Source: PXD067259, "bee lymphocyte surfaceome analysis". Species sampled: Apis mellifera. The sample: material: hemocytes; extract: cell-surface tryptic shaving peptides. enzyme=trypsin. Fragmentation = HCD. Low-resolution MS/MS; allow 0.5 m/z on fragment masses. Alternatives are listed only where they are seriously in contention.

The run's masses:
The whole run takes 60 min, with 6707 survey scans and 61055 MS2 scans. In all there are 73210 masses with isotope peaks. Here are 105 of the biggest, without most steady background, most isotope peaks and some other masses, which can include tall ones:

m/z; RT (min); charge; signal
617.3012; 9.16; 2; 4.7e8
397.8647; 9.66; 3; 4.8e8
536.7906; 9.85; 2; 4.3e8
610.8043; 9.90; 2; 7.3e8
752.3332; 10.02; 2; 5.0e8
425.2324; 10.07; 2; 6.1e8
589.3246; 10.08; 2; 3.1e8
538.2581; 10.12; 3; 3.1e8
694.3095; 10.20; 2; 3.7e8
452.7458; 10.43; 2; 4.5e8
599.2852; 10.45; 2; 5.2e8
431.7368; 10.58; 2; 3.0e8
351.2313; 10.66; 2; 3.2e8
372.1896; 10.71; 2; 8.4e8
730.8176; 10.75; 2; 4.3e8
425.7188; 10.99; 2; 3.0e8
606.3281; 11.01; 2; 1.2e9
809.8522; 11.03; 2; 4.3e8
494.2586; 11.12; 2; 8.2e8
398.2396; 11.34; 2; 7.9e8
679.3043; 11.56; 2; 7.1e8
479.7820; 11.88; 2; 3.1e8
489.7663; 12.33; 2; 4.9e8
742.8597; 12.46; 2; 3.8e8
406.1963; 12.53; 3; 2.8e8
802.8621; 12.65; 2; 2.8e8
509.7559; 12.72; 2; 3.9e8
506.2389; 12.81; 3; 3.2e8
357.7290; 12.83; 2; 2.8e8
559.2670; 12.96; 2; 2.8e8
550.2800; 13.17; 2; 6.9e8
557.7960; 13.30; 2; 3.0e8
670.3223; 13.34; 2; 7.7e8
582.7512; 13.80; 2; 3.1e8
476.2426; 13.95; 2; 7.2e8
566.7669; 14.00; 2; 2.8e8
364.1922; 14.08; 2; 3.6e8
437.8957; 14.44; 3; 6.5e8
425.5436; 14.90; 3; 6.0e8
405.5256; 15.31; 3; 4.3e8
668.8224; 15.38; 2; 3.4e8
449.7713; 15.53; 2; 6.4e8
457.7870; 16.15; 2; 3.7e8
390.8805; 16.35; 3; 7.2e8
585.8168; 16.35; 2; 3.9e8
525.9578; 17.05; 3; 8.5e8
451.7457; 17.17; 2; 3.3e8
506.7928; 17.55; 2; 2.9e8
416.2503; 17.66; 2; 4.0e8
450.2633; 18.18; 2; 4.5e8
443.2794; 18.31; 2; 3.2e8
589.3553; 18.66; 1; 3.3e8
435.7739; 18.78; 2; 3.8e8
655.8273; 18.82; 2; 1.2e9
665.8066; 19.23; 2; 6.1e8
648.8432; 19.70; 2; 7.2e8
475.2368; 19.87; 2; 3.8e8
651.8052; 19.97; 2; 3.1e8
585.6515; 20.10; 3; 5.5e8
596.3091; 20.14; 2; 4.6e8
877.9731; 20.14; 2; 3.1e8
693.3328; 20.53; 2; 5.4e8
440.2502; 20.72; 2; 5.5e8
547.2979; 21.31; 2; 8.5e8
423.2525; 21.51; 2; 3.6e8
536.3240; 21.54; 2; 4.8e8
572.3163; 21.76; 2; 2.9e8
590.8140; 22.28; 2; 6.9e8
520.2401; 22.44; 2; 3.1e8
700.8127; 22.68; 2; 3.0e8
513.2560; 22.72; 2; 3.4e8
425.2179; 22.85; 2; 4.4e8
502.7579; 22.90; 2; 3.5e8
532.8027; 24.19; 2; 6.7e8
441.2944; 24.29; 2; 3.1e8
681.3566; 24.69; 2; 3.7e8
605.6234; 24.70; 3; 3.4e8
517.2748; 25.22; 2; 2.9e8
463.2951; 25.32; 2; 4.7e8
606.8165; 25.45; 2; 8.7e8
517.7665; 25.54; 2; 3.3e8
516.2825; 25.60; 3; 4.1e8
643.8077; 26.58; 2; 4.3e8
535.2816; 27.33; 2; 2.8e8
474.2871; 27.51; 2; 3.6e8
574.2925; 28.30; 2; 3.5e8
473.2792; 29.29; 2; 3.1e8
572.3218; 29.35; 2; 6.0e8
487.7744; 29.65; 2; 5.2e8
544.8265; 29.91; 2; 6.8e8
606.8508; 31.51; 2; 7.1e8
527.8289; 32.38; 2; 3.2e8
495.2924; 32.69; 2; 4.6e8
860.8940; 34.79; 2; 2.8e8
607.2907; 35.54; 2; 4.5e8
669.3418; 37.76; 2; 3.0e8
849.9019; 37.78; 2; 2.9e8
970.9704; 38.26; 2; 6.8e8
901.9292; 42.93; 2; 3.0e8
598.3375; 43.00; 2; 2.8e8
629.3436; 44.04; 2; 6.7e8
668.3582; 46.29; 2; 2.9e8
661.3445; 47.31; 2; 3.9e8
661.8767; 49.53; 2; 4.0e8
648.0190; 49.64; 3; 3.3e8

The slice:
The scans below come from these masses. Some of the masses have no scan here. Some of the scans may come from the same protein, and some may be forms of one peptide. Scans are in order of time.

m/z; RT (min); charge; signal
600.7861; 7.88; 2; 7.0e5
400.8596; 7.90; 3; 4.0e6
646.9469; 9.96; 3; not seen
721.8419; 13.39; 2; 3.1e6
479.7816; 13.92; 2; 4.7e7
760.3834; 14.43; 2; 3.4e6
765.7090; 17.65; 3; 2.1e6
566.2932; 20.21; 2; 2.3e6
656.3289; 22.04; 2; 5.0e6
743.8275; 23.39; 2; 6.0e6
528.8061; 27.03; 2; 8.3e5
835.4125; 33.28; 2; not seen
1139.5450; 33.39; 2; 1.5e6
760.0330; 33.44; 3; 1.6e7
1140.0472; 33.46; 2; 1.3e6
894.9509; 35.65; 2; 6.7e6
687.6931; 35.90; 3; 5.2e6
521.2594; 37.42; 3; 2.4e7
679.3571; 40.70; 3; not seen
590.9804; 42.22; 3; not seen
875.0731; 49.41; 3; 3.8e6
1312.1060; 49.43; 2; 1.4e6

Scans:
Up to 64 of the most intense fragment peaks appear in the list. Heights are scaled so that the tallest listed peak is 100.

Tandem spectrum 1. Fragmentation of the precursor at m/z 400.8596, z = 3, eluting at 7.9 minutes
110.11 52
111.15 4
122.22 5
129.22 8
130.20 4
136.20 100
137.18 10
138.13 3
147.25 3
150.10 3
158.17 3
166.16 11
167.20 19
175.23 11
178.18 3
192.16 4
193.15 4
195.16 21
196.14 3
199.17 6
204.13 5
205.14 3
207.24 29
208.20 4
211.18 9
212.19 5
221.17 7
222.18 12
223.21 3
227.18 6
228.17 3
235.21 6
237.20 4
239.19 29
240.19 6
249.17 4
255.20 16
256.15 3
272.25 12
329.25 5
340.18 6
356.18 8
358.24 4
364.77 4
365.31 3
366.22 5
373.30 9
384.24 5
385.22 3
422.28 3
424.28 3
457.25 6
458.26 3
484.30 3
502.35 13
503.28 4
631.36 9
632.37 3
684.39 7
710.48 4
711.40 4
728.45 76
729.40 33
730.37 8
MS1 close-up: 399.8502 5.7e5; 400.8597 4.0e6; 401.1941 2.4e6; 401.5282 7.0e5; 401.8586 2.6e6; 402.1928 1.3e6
Candidate: AYTHPEETPR
Chance of being right: 0.99
Annotated peaks: 175.23 is y1, 272.25 is y2, 373.30 is y3, 502.35 is y4, 631.36 is y5, 728.45 is y6, 364.77 is y6^2, 235.21 is b2, 158.17 is y1-NH3, 255.20 is y2-NH3, 207.24 is a2, 110.11 is imm(H), 136.20 is imm(Y), 503.28 is y4 M+1, 632.37 is y5 M+1, 729.40 is y6 M+1

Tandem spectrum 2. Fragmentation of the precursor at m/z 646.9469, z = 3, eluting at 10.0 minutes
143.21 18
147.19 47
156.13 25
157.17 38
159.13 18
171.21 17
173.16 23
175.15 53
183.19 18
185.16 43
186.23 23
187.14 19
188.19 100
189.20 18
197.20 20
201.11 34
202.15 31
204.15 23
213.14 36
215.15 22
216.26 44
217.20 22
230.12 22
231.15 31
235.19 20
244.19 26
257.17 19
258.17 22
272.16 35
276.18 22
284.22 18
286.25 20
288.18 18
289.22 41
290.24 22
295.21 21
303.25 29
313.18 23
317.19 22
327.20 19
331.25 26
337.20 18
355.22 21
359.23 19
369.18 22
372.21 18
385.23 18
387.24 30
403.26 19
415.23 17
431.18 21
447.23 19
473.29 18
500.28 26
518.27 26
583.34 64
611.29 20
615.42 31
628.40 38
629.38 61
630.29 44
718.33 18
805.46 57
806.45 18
Candidate: NTNSATDTTDISANEDNR
Chance of being right: 0.90
Annotated peaks: 175.15 is y1, 289.22 is y2, 718.33 is y6, 216.26 is b2, 611.29 is b12^2, 157.17 is y1-H2O, 387.24 is y3-NH3, 313.18 is b3-NH3, 188.19 is a2, 403.26 is y7^2 or b8^2, 805.46 is y7 or b8

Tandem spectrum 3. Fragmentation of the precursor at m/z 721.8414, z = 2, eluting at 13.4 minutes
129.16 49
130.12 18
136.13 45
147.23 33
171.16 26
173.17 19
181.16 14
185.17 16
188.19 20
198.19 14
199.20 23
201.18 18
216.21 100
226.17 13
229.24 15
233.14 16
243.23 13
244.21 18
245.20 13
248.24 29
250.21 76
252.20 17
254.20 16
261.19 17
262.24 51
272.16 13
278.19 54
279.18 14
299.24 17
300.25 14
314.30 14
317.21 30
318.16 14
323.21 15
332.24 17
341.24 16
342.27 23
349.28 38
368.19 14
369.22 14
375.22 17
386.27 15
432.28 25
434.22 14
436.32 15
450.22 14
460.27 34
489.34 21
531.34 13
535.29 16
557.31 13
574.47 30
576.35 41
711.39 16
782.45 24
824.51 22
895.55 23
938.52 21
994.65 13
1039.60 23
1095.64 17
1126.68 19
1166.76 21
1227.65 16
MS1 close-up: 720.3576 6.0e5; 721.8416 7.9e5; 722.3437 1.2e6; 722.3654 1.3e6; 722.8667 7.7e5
Candidate: TNTSTNTFSNIDK
Chance of being right: 0.99
Annotated peaks: 147.23 is y1, 262.24 is y2, 375.22 is y3, 489.34 is y4, 576.35 is y5, 824.51 is y7, 938.52 is y8, 1039.60 is y9, 1126.68 is y10, 1227.65 is y11, 216.21 is b2, 317.21 is b3, 129.16 is y1-H2O, 244.21 is y2-H2O, 198.19 is b2-H2O, 199.20 is b2-NH3, 299.24 is b3-H2O, 386.27 is b4-H2O, 188.19 is a2

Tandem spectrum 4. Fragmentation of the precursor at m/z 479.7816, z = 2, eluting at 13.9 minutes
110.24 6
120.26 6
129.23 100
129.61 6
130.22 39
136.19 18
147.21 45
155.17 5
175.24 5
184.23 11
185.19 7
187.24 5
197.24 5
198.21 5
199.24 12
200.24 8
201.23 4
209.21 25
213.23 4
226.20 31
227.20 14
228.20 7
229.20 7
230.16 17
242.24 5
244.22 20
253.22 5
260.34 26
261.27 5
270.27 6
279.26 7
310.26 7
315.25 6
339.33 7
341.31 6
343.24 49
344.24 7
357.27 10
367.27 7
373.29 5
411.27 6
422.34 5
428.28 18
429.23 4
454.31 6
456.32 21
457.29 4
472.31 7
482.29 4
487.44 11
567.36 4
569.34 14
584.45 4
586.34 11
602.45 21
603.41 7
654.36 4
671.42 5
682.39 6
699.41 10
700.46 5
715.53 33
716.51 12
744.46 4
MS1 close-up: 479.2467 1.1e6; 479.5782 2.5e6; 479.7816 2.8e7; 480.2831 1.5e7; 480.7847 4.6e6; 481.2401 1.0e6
Candidate: DKIDNIIK
Chance of being right: 0.90
Annotated peaks: 147.21 is y1, 260.34 is y2, 373.29 is y3, 487.44 is y4, 602.45 is y5, 715.53 is y6, 244.22 is b2, 357.27 is b3, 472.31 is b4, 586.34 is b5, 699.41 is b6, 129.23 is y1-H2O, 242.24 is y2-H2O, 584.45 is y5-H2O, 226.20 is b2-H2O, 339.33 is b3-H2O, 454.31 is b4-H2O, 569.34 is b5-NH3, 682.39 is b6-NH3, 671.42 is a6, 603.41 is y5 M+1, 700.46 is b6 M+1, 716.51 is y6 M+1

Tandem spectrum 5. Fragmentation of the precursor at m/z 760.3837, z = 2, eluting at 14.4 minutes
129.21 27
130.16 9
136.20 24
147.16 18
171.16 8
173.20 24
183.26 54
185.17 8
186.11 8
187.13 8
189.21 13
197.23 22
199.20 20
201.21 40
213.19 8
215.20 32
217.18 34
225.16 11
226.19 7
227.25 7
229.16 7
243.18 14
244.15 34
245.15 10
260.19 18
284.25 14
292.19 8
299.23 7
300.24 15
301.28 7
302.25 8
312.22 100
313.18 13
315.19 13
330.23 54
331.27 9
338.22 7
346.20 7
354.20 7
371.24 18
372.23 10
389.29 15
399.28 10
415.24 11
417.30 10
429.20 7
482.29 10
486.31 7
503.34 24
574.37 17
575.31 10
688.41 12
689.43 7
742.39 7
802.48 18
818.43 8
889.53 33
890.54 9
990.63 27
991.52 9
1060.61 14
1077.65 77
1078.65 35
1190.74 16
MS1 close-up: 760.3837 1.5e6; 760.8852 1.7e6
Candidate: ISEISTSNNANELK
Chance of being right: 0.99
Annotated peaks: 147.16 is y1, 260.19 is y2, 389.29 is y3, 503.34 is y4, 574.37 is y5, 688.41 is y6, 802.48 is y7, 889.53 is y8, 990.63 is y9, 1077.65 is y10, 1190.74 is y11, 201.21 is b2, 330.23 is b3, 129.21 is y1-H2O, 371.24 is y3-H2O, 486.31 is y4-NH3, 183.26 is b2-H2O, 312.22 is b3-H2O, 173.20 is a2, 302.25 is a3, 415.24 is a4, 890.54 is y8 M+1, 991.52 is y9 M+1, 1078.65 is y10 M+1

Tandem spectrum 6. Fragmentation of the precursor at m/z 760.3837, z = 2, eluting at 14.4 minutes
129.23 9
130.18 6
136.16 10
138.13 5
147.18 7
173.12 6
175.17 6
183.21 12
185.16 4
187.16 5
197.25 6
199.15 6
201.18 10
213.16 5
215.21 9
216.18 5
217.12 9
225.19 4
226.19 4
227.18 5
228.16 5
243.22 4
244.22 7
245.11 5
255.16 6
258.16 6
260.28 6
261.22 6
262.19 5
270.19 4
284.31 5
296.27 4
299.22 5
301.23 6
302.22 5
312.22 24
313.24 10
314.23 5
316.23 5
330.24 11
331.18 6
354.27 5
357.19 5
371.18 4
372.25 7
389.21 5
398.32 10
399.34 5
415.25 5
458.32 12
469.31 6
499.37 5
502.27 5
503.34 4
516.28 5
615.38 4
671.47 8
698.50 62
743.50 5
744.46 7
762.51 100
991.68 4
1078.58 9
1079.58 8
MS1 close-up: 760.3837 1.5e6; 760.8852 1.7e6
The same precursor as scan 5 and at about the same time. Recurring here: that scan's b2, b3, y1, y2 and y3.
Candidate: ISEISTSNNANELK
Chance of being right: 0.90
Annotated peaks: 147.18 is y1, 260.28 is y2, 389.21 is y3, 201.18 is b2, 330.24 is b3, 129.23 is y1-H2O, 243.22 is y2-NH3, 372.25 is y3-NH3, 671.47 is y6-NH3, 183.21 is b2-H2O, 312.22 is b3-H2O, 173.12 is a2, 415.25 is a4, 502.27 is a5

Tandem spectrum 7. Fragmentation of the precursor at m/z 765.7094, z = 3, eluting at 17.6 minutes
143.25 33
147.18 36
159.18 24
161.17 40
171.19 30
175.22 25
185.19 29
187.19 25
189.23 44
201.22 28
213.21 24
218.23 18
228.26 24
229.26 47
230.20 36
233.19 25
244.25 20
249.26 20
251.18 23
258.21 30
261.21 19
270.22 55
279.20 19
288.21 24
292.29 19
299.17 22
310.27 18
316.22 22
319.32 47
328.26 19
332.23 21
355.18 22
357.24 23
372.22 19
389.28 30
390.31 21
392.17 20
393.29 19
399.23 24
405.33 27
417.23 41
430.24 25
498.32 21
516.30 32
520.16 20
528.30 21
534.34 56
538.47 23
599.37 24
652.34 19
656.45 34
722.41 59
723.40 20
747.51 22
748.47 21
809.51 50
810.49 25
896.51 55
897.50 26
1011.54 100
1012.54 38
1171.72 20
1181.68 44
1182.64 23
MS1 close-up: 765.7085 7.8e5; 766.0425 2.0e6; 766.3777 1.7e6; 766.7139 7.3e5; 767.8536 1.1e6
Candidate: TSVEVKPSNTAGIDSSGMSQTAK
Chance of being right: 0.99
Annotated peaks: 147.18 is y1, 218.23 is y2, 319.32 is y3, 534.34 is y5, 722.41 is y7, 809.51 is y8, 405.33 is y8^2, 896.51 is y9, 1011.54 is y10, 1181.68 is y12, 189.23 is b2, 288.21 is b3, 417.23 is b4, 516.30 is b5, 1171.72 is b12, 201.22 is y2-NH3, 171.19 is b2-H2O, 270.22 is b3-H2O, 399.23 is b4-H2O, 498.32 is b5-H2O, 161.17 is a2, 389.28 is a4, 723.40 is y7 M+1, 897.50 is y9 M+1, 1012.54 is y10 M+1, 1182.64 is y12 M+1

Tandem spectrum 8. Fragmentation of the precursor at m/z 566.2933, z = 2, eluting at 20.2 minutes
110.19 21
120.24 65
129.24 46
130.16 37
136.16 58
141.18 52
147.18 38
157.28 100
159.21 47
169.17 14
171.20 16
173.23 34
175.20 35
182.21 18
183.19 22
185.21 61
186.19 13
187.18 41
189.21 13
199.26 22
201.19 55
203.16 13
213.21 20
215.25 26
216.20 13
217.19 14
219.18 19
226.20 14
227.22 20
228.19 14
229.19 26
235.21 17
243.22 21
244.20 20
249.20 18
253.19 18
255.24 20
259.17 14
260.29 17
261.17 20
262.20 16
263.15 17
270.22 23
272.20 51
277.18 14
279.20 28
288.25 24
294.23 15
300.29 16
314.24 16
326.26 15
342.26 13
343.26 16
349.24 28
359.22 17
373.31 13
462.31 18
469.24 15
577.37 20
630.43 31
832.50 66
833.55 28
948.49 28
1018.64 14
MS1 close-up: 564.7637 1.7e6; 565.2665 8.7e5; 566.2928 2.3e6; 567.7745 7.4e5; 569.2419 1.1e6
Candidate: IWSDSSIAPR
Chance of being right: 0.99
Annotated peaks: 175.20 is y1, 343.26 is y3, 630.43 is y6, 373.31 is y7^2, 832.50 is y8, 1018.64 is y9, 300.29 is b2, 157.28 is y1-H2O, 255.24 is y2-NH3, 326.26 is y3-NH3, 359.22 is a3, 272.20 is y2 or a2, 159.21 is imm(W), 833.55 is y8 M+1

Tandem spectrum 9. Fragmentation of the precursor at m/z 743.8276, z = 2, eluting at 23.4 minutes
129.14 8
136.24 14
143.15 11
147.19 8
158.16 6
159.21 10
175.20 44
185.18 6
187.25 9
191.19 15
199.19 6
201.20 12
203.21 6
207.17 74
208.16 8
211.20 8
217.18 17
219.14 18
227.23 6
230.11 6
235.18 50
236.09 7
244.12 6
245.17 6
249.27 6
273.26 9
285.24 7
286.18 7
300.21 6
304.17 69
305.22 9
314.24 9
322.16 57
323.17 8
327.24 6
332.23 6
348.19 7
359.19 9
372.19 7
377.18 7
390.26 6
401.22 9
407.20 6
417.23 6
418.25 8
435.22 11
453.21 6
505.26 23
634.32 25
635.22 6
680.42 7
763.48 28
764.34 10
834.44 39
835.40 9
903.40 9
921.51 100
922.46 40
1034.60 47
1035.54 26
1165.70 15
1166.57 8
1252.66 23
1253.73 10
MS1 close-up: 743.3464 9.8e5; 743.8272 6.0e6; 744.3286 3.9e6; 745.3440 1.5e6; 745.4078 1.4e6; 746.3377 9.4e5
Candidate: SFSMLSAEESQDR
Chance of being right: 0.99
Annotated peaks: 175.20 is y1, 418.25 is y3, 505.26 is y4, 634.32 is y5, 763.48 is y6, 834.44 is y7, 921.51 is y8, 1034.60 is y9, 1165.70 is y10, 1252.66 is y11, 235.18 is b2, 322.16 is b3, 453.21 is b4, 158.16 is y1-NH3, 273.26 is y2-NH3, 401.22 is y3-NH3, 903.40 is y8-H2O, 217.18 is b2-H2O, 304.17 is b3-H2O, 435.22 is b4-H2O, 207.17 is a2, 635.22 is y5 M+1, 764.34 is y6 M+1, 922.46 is y8 M+1, 1035.54 is y9 M+1, 1166.57 is y10 M+1, 1253.73 is y11 M+1

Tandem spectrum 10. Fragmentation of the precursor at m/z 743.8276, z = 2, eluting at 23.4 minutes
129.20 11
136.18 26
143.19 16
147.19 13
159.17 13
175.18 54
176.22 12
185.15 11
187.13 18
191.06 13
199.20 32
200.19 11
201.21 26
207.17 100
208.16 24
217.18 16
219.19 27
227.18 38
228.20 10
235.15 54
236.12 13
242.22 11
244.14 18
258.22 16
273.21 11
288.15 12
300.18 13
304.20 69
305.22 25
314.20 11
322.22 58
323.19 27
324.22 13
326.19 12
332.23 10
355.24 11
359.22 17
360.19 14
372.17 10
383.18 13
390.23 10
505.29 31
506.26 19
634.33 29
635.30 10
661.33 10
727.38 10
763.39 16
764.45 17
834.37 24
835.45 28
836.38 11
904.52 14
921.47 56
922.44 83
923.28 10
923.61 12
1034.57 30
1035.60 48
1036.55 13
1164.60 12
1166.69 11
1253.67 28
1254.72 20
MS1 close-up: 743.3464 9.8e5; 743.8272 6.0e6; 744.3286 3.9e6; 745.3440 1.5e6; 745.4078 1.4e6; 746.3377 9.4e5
The same precursor as scan 9 and at about the same time. Recurring here: scan 9's b3, y1, y4, y5, y6, y7, y8 and y9.
Candidate: SFSMLSAEESQDR
Chance of being right: 0.99
Annotated peaks: 175.18 is y1, 505.29 is y4, 634.33 is y5, 763.39 is y6, 834.37 is y7, 921.47 is y8, 1034.57 is y9, 235.15 is b2, 322.22 is b3, 273.21 is y2-NH3, 217.18 is b2-H2O, 304.20 is b3-H2O, 835.45 is b8-H2O, 207.17 is a2, 836.38 is b8-H2O M+1

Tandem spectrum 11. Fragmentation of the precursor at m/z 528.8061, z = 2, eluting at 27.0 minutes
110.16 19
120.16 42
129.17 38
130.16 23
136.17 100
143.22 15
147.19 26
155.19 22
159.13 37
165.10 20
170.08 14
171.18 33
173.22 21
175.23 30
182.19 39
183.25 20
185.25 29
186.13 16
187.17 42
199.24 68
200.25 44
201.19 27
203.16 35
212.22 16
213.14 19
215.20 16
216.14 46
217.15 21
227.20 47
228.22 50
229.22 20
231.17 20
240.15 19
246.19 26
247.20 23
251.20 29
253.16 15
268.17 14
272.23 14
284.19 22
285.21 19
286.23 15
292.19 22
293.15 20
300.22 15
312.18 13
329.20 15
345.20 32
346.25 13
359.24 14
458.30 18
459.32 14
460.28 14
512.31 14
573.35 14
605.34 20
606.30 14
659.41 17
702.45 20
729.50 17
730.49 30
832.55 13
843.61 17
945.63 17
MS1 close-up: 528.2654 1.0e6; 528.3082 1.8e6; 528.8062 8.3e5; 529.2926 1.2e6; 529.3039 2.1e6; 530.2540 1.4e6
Candidate: VVGIDLDGIR
Chance of being right: 0.65
Annotated peaks: 175.23 is y1, 345.20 is y3, 460.28 is y4, 573.35 is y5, 199.24 is b2, 171.18 is a2, 228.22 is a3

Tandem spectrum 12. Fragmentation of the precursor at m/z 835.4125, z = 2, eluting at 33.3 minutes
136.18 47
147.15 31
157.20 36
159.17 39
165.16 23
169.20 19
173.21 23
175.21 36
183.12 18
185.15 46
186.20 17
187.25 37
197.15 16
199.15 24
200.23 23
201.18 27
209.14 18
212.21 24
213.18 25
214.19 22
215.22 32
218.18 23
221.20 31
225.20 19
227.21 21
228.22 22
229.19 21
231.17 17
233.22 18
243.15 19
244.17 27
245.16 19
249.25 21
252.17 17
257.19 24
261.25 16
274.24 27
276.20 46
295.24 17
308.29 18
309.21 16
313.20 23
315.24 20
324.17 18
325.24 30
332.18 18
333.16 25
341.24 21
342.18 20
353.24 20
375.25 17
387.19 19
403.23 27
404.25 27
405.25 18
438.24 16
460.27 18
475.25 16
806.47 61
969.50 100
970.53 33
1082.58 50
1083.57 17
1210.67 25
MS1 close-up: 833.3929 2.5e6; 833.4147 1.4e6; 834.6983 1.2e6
Candidate: ALFQQIYGSGSDEVR
Chance of being right: 0.99
Annotated peaks: 175.21 is y1, 274.24 is y2, 403.23 is y3, 375.25 is y7^2, 806.47 is y8, 969.50 is y9, 1082.58 is y10, 1210.67 is y11, 185.15 is b2, 332.18 is b3, 460.27 is b4, 257.19 is y2-NH3, 157.20 is a2 or y1-H2O, 136.18 is imm(Y), 970.53 is y9 M+1, 1083.57 is y10 M+1

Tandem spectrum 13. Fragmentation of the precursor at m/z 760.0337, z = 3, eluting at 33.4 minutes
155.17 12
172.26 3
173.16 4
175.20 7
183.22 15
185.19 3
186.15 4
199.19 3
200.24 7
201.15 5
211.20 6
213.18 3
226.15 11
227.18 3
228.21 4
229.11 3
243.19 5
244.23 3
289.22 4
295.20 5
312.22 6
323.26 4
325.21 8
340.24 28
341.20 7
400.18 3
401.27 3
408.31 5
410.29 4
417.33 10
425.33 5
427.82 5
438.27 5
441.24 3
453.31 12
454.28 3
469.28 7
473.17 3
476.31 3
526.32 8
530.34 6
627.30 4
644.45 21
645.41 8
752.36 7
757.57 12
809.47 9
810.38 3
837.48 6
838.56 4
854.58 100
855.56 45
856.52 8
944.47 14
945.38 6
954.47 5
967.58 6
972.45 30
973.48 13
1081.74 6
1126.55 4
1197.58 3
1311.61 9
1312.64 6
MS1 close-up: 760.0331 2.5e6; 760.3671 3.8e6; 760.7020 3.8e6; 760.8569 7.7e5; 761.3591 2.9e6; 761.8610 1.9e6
Candidate: SEDHGPEGYPGANLPINIQNR
Chance of being right: 0.99
Annotated peaks: 175.20 is y1, 289.22 is y2, 417.33 is y3, 530.34 is y4, 644.45 is y5, 757.57 is y6, 854.58 is y7, 427.82 is y7^2, 967.58 is y8, 1081.74 is y9, 469.28 is b4, 526.32 is b5, 312.22 is b6^2, 752.36 is b7, 972.45 is b9, 1126.55 is b11, 1197.58 is b12, 1311.61 is b13, 199.19 is b2-H2O, 226.15 is b4-H2O^2, 954.47 is b9-H2O, 441.24 is a4, 944.47 is a9, 645.41 is y5 M+1, 855.56 is y7 M+1, 973.48 is b9 M+1, 1312.64 is b13 M+1

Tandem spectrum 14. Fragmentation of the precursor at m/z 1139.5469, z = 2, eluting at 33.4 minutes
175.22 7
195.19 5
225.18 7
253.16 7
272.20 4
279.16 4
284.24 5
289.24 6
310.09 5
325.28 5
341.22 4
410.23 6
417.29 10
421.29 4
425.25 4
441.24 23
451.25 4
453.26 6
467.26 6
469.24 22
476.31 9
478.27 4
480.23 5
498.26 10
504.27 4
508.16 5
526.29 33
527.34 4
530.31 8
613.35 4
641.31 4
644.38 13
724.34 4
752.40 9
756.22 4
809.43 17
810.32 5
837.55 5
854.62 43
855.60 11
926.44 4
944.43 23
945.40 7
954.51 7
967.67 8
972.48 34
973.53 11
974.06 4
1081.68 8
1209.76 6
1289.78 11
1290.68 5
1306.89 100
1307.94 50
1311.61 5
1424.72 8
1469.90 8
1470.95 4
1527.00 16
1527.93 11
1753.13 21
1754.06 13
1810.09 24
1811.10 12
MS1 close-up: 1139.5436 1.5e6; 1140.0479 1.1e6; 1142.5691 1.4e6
The same neutral mass as scan 13, at another charge and at about the same time. Recurring here: scan 13's y1, y2, y3, y4, y5, y7, y8 and y9.
Candidate: SEDHGPEGYPGANLPINIQNR
Chance of being right: 0.99
Annotated peaks: 175.22 is y1, 289.24 is y2, 417.29 is y3, 530.31 is y4, 644.38 is y5, 854.62 is y7, 967.67 is y8, 1081.68 is y9, 1209.76 is y11, 1306.89 is y12, 1469.90 is y13, 1527.00 is y14, 1753.13 is y16, 1810.09 is y17, 974.06 is y18^2, 469.24 is b4, 526.29 is b5, 752.40 is b7, 809.43 is b8, 972.48 is b9, 1311.61 is b13, 1424.72 is b14, 272.20 is y2-NH3, 837.55 is y7-NH3, 1289.78 is y12-NH3, 451.25 is b4-H2O, 508.16 is b5-H2O, 954.51 is b9-H2O, 441.24 is a4, 498.26 is a5, 724.34 is a7, 944.43 is a9, 527.34 is b5 M+1, 810.32 is b8 M+1, 855.60 is y7 M+1, 973.53 is b9 M+1, 1290.68 is y12-NH3 M+1, 1307.94 is y12 M+1, 1470.95 is y13 M+1, 1527.93 is y14 M+1, 1754.06 is y16 M+1, 1811.10 is y17 M+1

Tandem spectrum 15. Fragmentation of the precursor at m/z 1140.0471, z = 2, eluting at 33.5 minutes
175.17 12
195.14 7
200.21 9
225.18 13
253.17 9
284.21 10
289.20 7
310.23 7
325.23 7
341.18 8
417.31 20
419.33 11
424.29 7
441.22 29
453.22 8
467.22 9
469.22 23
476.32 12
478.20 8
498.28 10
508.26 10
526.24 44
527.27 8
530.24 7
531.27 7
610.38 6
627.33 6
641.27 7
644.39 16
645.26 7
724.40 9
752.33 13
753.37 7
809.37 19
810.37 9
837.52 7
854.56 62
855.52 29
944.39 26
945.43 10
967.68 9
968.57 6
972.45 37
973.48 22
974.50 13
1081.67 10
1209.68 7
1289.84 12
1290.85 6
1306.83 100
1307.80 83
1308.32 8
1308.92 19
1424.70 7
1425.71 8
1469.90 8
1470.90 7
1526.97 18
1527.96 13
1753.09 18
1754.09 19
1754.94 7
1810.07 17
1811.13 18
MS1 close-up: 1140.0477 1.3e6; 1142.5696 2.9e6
Candidate: SEDHGPEGYPGANLPINIQNR via the M+1 peak
Chance of being right: 0.99
Annotated peaks: 175.17 is y1, 289.20 is y2, 417.31 is y3, 530.24 is y4, 644.39 is y5, 854.56 is y7, 967.68 is y8, 1081.67 is y9, 1209.68 is y11, 1306.83 is y12, 1469.90 is y13, 1526.97 is y14, 1753.09 is y16, 1810.07 is y17, 469.22 is b4, 526.24 is b5, 752.33 is b7, 809.37 is b8, 972.45 is b9, 1424.70 is b14, 627.33 is y5-NH3, 837.52 is y7-NH3, 1289.84 is y12-NH3, 508.26 is b5-H2O, 441.22 is a4, 498.28 is a5, 724.40 is a7, 944.39 is a9, 527.27 is b5 M+1, 645.26 is y5 M+1, 753.37 is b7 M+1, 810.37 is b8 M+1, 855.52 is y7 M+1, 968.57 is y8 M+1, 973.48 is b9 M+1, 1290.85 is y12-NH3 M+1, 1307.80 is y12 M+1, 1425.71 is b14 M+1, 1470.90 is y13 M+1, 1527.96 is y14 M+1, 1754.09 is y16 M+1, 1811.13 is y17 M+1

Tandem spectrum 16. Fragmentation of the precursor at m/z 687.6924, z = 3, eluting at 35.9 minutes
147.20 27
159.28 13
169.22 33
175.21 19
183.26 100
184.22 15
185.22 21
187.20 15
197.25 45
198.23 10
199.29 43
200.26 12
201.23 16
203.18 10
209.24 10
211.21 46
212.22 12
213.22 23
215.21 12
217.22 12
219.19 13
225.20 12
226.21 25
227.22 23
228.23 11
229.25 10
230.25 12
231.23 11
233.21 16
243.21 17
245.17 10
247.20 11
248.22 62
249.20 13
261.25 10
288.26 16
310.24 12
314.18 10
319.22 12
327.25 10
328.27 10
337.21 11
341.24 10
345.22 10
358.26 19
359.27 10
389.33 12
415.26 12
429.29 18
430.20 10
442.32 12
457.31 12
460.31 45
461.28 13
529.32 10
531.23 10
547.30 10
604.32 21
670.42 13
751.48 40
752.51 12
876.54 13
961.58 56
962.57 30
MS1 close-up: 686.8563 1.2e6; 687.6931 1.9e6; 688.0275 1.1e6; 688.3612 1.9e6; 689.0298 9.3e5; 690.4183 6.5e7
Candidate: VPIFGNTENKPIFGSPDTK
Chance of being right: 0.99
Annotated peaks: 147.20 is y1, 248.22 is y2, 460.31 is y4, 547.30 is y5, 604.32 is y6, 751.48 is y7, 961.58 is y9, 876.54 is y16^2, 197.25 is b2, 310.24 is b3, 457.31 is b4, 230.25 is y2-H2O, 345.22 is y3-H2O, 442.32 is y4-H2O, 529.32 is y5-H2O, 169.22 is a2, 461.28 is y4 M+1, 752.51 is y7 M+1, 962.57 is y9 M+1

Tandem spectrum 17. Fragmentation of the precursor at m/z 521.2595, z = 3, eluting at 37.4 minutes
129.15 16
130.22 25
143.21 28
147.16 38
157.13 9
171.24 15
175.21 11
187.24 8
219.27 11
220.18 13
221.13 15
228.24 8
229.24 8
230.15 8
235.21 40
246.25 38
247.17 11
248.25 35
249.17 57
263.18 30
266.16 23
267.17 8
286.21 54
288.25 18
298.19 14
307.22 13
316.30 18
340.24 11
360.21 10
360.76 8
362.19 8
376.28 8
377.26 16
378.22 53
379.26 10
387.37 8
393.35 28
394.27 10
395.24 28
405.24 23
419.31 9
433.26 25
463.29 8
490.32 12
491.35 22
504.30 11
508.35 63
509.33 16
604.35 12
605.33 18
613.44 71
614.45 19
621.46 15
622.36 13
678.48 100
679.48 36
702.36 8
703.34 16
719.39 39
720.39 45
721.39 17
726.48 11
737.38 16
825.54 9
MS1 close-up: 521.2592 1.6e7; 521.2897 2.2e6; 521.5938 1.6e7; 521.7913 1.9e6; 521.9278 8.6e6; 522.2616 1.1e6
Candidate: unidentified

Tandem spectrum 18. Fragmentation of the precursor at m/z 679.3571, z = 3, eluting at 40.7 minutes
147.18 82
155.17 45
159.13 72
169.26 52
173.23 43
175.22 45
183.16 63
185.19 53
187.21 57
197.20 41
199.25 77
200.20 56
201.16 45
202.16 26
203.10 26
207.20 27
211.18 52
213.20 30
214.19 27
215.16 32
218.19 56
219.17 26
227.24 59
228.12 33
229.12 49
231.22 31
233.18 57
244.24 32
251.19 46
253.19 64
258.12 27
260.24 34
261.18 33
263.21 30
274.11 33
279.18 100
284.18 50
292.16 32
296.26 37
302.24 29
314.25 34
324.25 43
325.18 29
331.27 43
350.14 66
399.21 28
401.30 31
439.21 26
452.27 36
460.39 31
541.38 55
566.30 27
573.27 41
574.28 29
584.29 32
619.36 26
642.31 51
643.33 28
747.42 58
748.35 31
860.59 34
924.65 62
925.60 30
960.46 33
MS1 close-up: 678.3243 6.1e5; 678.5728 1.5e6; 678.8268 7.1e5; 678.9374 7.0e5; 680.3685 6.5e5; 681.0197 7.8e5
Candidate: HDWYQTESHVIVPILAK
Chance of being right: 0.85
Annotated peaks: 147.18 is y1, 218.19 is y2, 331.27 is y3, 541.38 is y5, 253.19 is b2, 439.21 is b3, 960.46 is b7, 642.31 is b10^2, 159.13 is imm(W)

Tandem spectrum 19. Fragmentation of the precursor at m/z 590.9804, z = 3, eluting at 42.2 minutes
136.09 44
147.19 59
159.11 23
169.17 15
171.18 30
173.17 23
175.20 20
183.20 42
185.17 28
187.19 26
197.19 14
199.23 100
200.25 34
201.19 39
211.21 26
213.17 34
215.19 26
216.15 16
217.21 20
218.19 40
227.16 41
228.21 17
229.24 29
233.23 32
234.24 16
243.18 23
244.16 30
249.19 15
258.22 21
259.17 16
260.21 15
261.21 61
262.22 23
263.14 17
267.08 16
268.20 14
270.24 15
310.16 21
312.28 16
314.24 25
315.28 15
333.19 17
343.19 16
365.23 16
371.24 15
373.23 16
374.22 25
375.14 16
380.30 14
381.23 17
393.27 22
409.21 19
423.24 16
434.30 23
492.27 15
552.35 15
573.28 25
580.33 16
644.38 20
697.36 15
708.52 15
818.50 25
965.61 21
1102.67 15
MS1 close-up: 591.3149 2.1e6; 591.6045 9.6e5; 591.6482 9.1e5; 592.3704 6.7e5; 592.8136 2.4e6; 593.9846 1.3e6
Candidate: ILEALEHFSSPITDAK
Chance of being right: 0.99
Annotated peaks: 147.19 is y1, 218.19 is y2, 333.19 is y3, 434.30 is y4, 644.38 is y6, 818.50 is y8, 965.61 is y9, 1102.67 is y10, 708.52 is y13^2, 227.16 is b2, 201.19 is y2-NH3, 199.23 is a2

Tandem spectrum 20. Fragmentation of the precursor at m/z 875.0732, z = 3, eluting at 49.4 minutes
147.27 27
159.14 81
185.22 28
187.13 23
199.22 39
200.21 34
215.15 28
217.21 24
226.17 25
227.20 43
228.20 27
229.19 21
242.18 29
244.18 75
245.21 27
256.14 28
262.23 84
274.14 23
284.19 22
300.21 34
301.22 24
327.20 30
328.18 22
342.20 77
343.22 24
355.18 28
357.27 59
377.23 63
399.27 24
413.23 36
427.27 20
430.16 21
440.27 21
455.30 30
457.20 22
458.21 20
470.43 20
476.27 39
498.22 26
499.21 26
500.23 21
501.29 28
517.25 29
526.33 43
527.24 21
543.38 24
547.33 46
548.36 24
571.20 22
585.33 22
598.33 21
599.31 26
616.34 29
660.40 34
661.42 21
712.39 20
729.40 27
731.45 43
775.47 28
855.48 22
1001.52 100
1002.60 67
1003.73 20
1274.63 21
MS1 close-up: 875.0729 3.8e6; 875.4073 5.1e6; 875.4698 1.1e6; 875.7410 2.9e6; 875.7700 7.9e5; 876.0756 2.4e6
Candidate: VSWNEILQDTYGTDPEDLAVDDK
Chance of being right: 0.99
Annotated peaks: 147.27 is y1, 262.23 is y2, 377.23 is y3, 476.27 is y4, 547.33 is y5, 274.14 is y5^2, 660.40 is y6, 775.47 is y7, 1001.52 is y9, 501.29 is y9^2, 1274.63 is y12, 187.13 is b2, 616.34 is b5, 729.40 is b6, 355.18 is b3-H2O, 598.33 is b5-H2O, 599.31 is b5-NH3, 712.39 is b6-NH3, 244.18 is y2-H2O or b4^2, 159.14 is imm(W), 1002.60 is y9 M+1

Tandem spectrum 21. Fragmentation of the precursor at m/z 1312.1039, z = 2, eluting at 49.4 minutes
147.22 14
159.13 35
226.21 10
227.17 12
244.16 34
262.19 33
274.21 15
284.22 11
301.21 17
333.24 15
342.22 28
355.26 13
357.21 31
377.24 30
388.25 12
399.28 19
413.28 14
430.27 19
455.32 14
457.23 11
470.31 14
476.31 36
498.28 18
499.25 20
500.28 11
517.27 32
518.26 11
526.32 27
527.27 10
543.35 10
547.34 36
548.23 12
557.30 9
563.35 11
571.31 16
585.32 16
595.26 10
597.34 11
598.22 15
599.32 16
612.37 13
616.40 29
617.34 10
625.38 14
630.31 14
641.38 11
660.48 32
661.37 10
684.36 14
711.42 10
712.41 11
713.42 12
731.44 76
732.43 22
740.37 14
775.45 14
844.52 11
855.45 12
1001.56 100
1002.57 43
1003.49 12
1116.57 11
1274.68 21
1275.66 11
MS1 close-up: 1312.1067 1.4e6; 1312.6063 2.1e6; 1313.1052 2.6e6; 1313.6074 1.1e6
Same neutral mass as scan 20, in a different charge state and at about the same time. Shared peaks include that scan's y2, y3, y4, y5, y6, y7, y9 and y12.
Candidate: VSWNEILQDTYGTDPEDLAVDDK
Chance of being right: 0.99
Annotated peaks: 147.22 is y1, 262.19 is y2, 377.24 is y3, 476.31 is y4, 547.34 is y5, 660.48 is y6, 775.45 is y7, 1001.56 is y9, 1116.57 is y10, 1274.68 is y12, 616.40 is b5, 244.16 is y2-H2O, 355.26 is b3-H2O, 470.31 is b4-NH3, 599.32 is b5-NH3, 711.42 is b6-H2O, 712.41 is b6-NH3, 159.13 is imm(W), 548.23 is y5 M+1, 617.34 is b5 M+1, 661.37 is y6 M+1, 1002.57 is y9 M+1, 1275.66 is y12 M+1

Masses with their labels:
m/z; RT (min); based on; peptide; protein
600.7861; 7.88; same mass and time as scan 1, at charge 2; AYTHPEETPR; Reticulocalbin-3 (A0A7M7R7I1)
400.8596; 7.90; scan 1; AYTHPEETPR; Reticulocalbin-3 (A0A7M7R7I1)
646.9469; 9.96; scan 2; NTNSATDTTDISANEDNR; Nuclear pore complex protein Nup153 (A0A7M7LIJ4)
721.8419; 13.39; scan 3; TNTSTNTFSNIDK; Nuclear pore complex protein Nup153 (A0A7M7LIJ4)
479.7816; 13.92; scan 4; DKIDNIIK; -
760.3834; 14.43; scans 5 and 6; ISEISTSNNANELK; Nuclear pore complex protein Nup153 (A0A7M7LIJ4)
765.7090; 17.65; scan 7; TSVEVKPSNTAGIDSSGMSQTAK; Nuclear pore complex protein Nup153 (A0A7M7LIJ4)
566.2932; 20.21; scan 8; IWSDSSIAPR; Nuclear pore complex protein Nup153 (A0A7M7LIJ4)
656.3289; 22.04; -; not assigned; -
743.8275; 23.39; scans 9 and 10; SFSMLSAEESQDR; Reticulocalbin-3 (A0A7M7R7I1)
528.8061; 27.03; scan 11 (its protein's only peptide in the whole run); VVGIDLDGIR (uncertain); Loricrin (A0A7M7TF39), if the peptide is right (rests on one peptide)
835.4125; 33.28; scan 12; ALFQQIYGSGSDEVR; Protein SGT1 homolog isoform X1 (A0A7M7R7H1)
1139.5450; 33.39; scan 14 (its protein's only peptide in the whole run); SEDHGPEGYPGANLPINIQNR; Cytochrome c oxidase subunit 7C, mitochondrial (A0A7M7FYU9) (rests on one peptide)
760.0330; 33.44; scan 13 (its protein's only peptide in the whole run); SEDHGPEGYPGANLPINIQNR; Cytochrome c oxidase subunit 7C, mitochondrial (A0A7M7FYU9) (rests on one peptide)
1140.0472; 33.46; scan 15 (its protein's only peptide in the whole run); SEDHGPEGYPGANLPINIQNR via the M+1 peak; Cytochrome c oxidase subunit 7C, mitochondrial (A0A7M7FYU9) (rests on one peptide)
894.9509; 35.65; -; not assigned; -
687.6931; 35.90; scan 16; VPIFGNTENKPIFGSPDTK; Nuclear pore complex protein Nup153 (A0A7M7LIJ4)
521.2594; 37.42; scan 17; not assigned; -
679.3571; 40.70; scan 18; HDWYQTESHVIVPILAK; Protein SGT1 homolog isoform X1 (A0A7M7R7H1)
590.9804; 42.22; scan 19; ILEALEHFSSPITDAK; Nuclear pore complex protein Nup153 (A0A7M7LIJ4)
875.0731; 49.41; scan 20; VSWNEILQDTYGTDPEDLAVDDK; Reticulocalbin-3 (A0A7M7R7I1)
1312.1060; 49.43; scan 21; VSWNEILQDTYGTDPEDLAVDDK; Reticulocalbin-3 (A0A7M7R7I1)

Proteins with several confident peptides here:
- Scans 1, 9, 10, 20 and 21: 3 peptides of Reticulocalbin-3 (LOC410216, A0A7M7R7I1). These scans cover residues 121-133, 145-167 and 194-203 of its 331 residues.
- Scans 2, 3, 5, 6, 7, 8, 16 and 19: 7 peptides of Nuclear pore complex protein Nup153 (727447, A0A7M7LIJ4). These scans cover residues 306-328, 330-345, 556-565, 669-682, 772-802 and 1243-1261 of its 1531 residues.
- Scans 12 and 18: 2 peptides of Protein SGT1 homolog isoform X1 (551201, A0A7M7R7H1). These scans cover residues 22-38 and 163-177 of its 219 residues.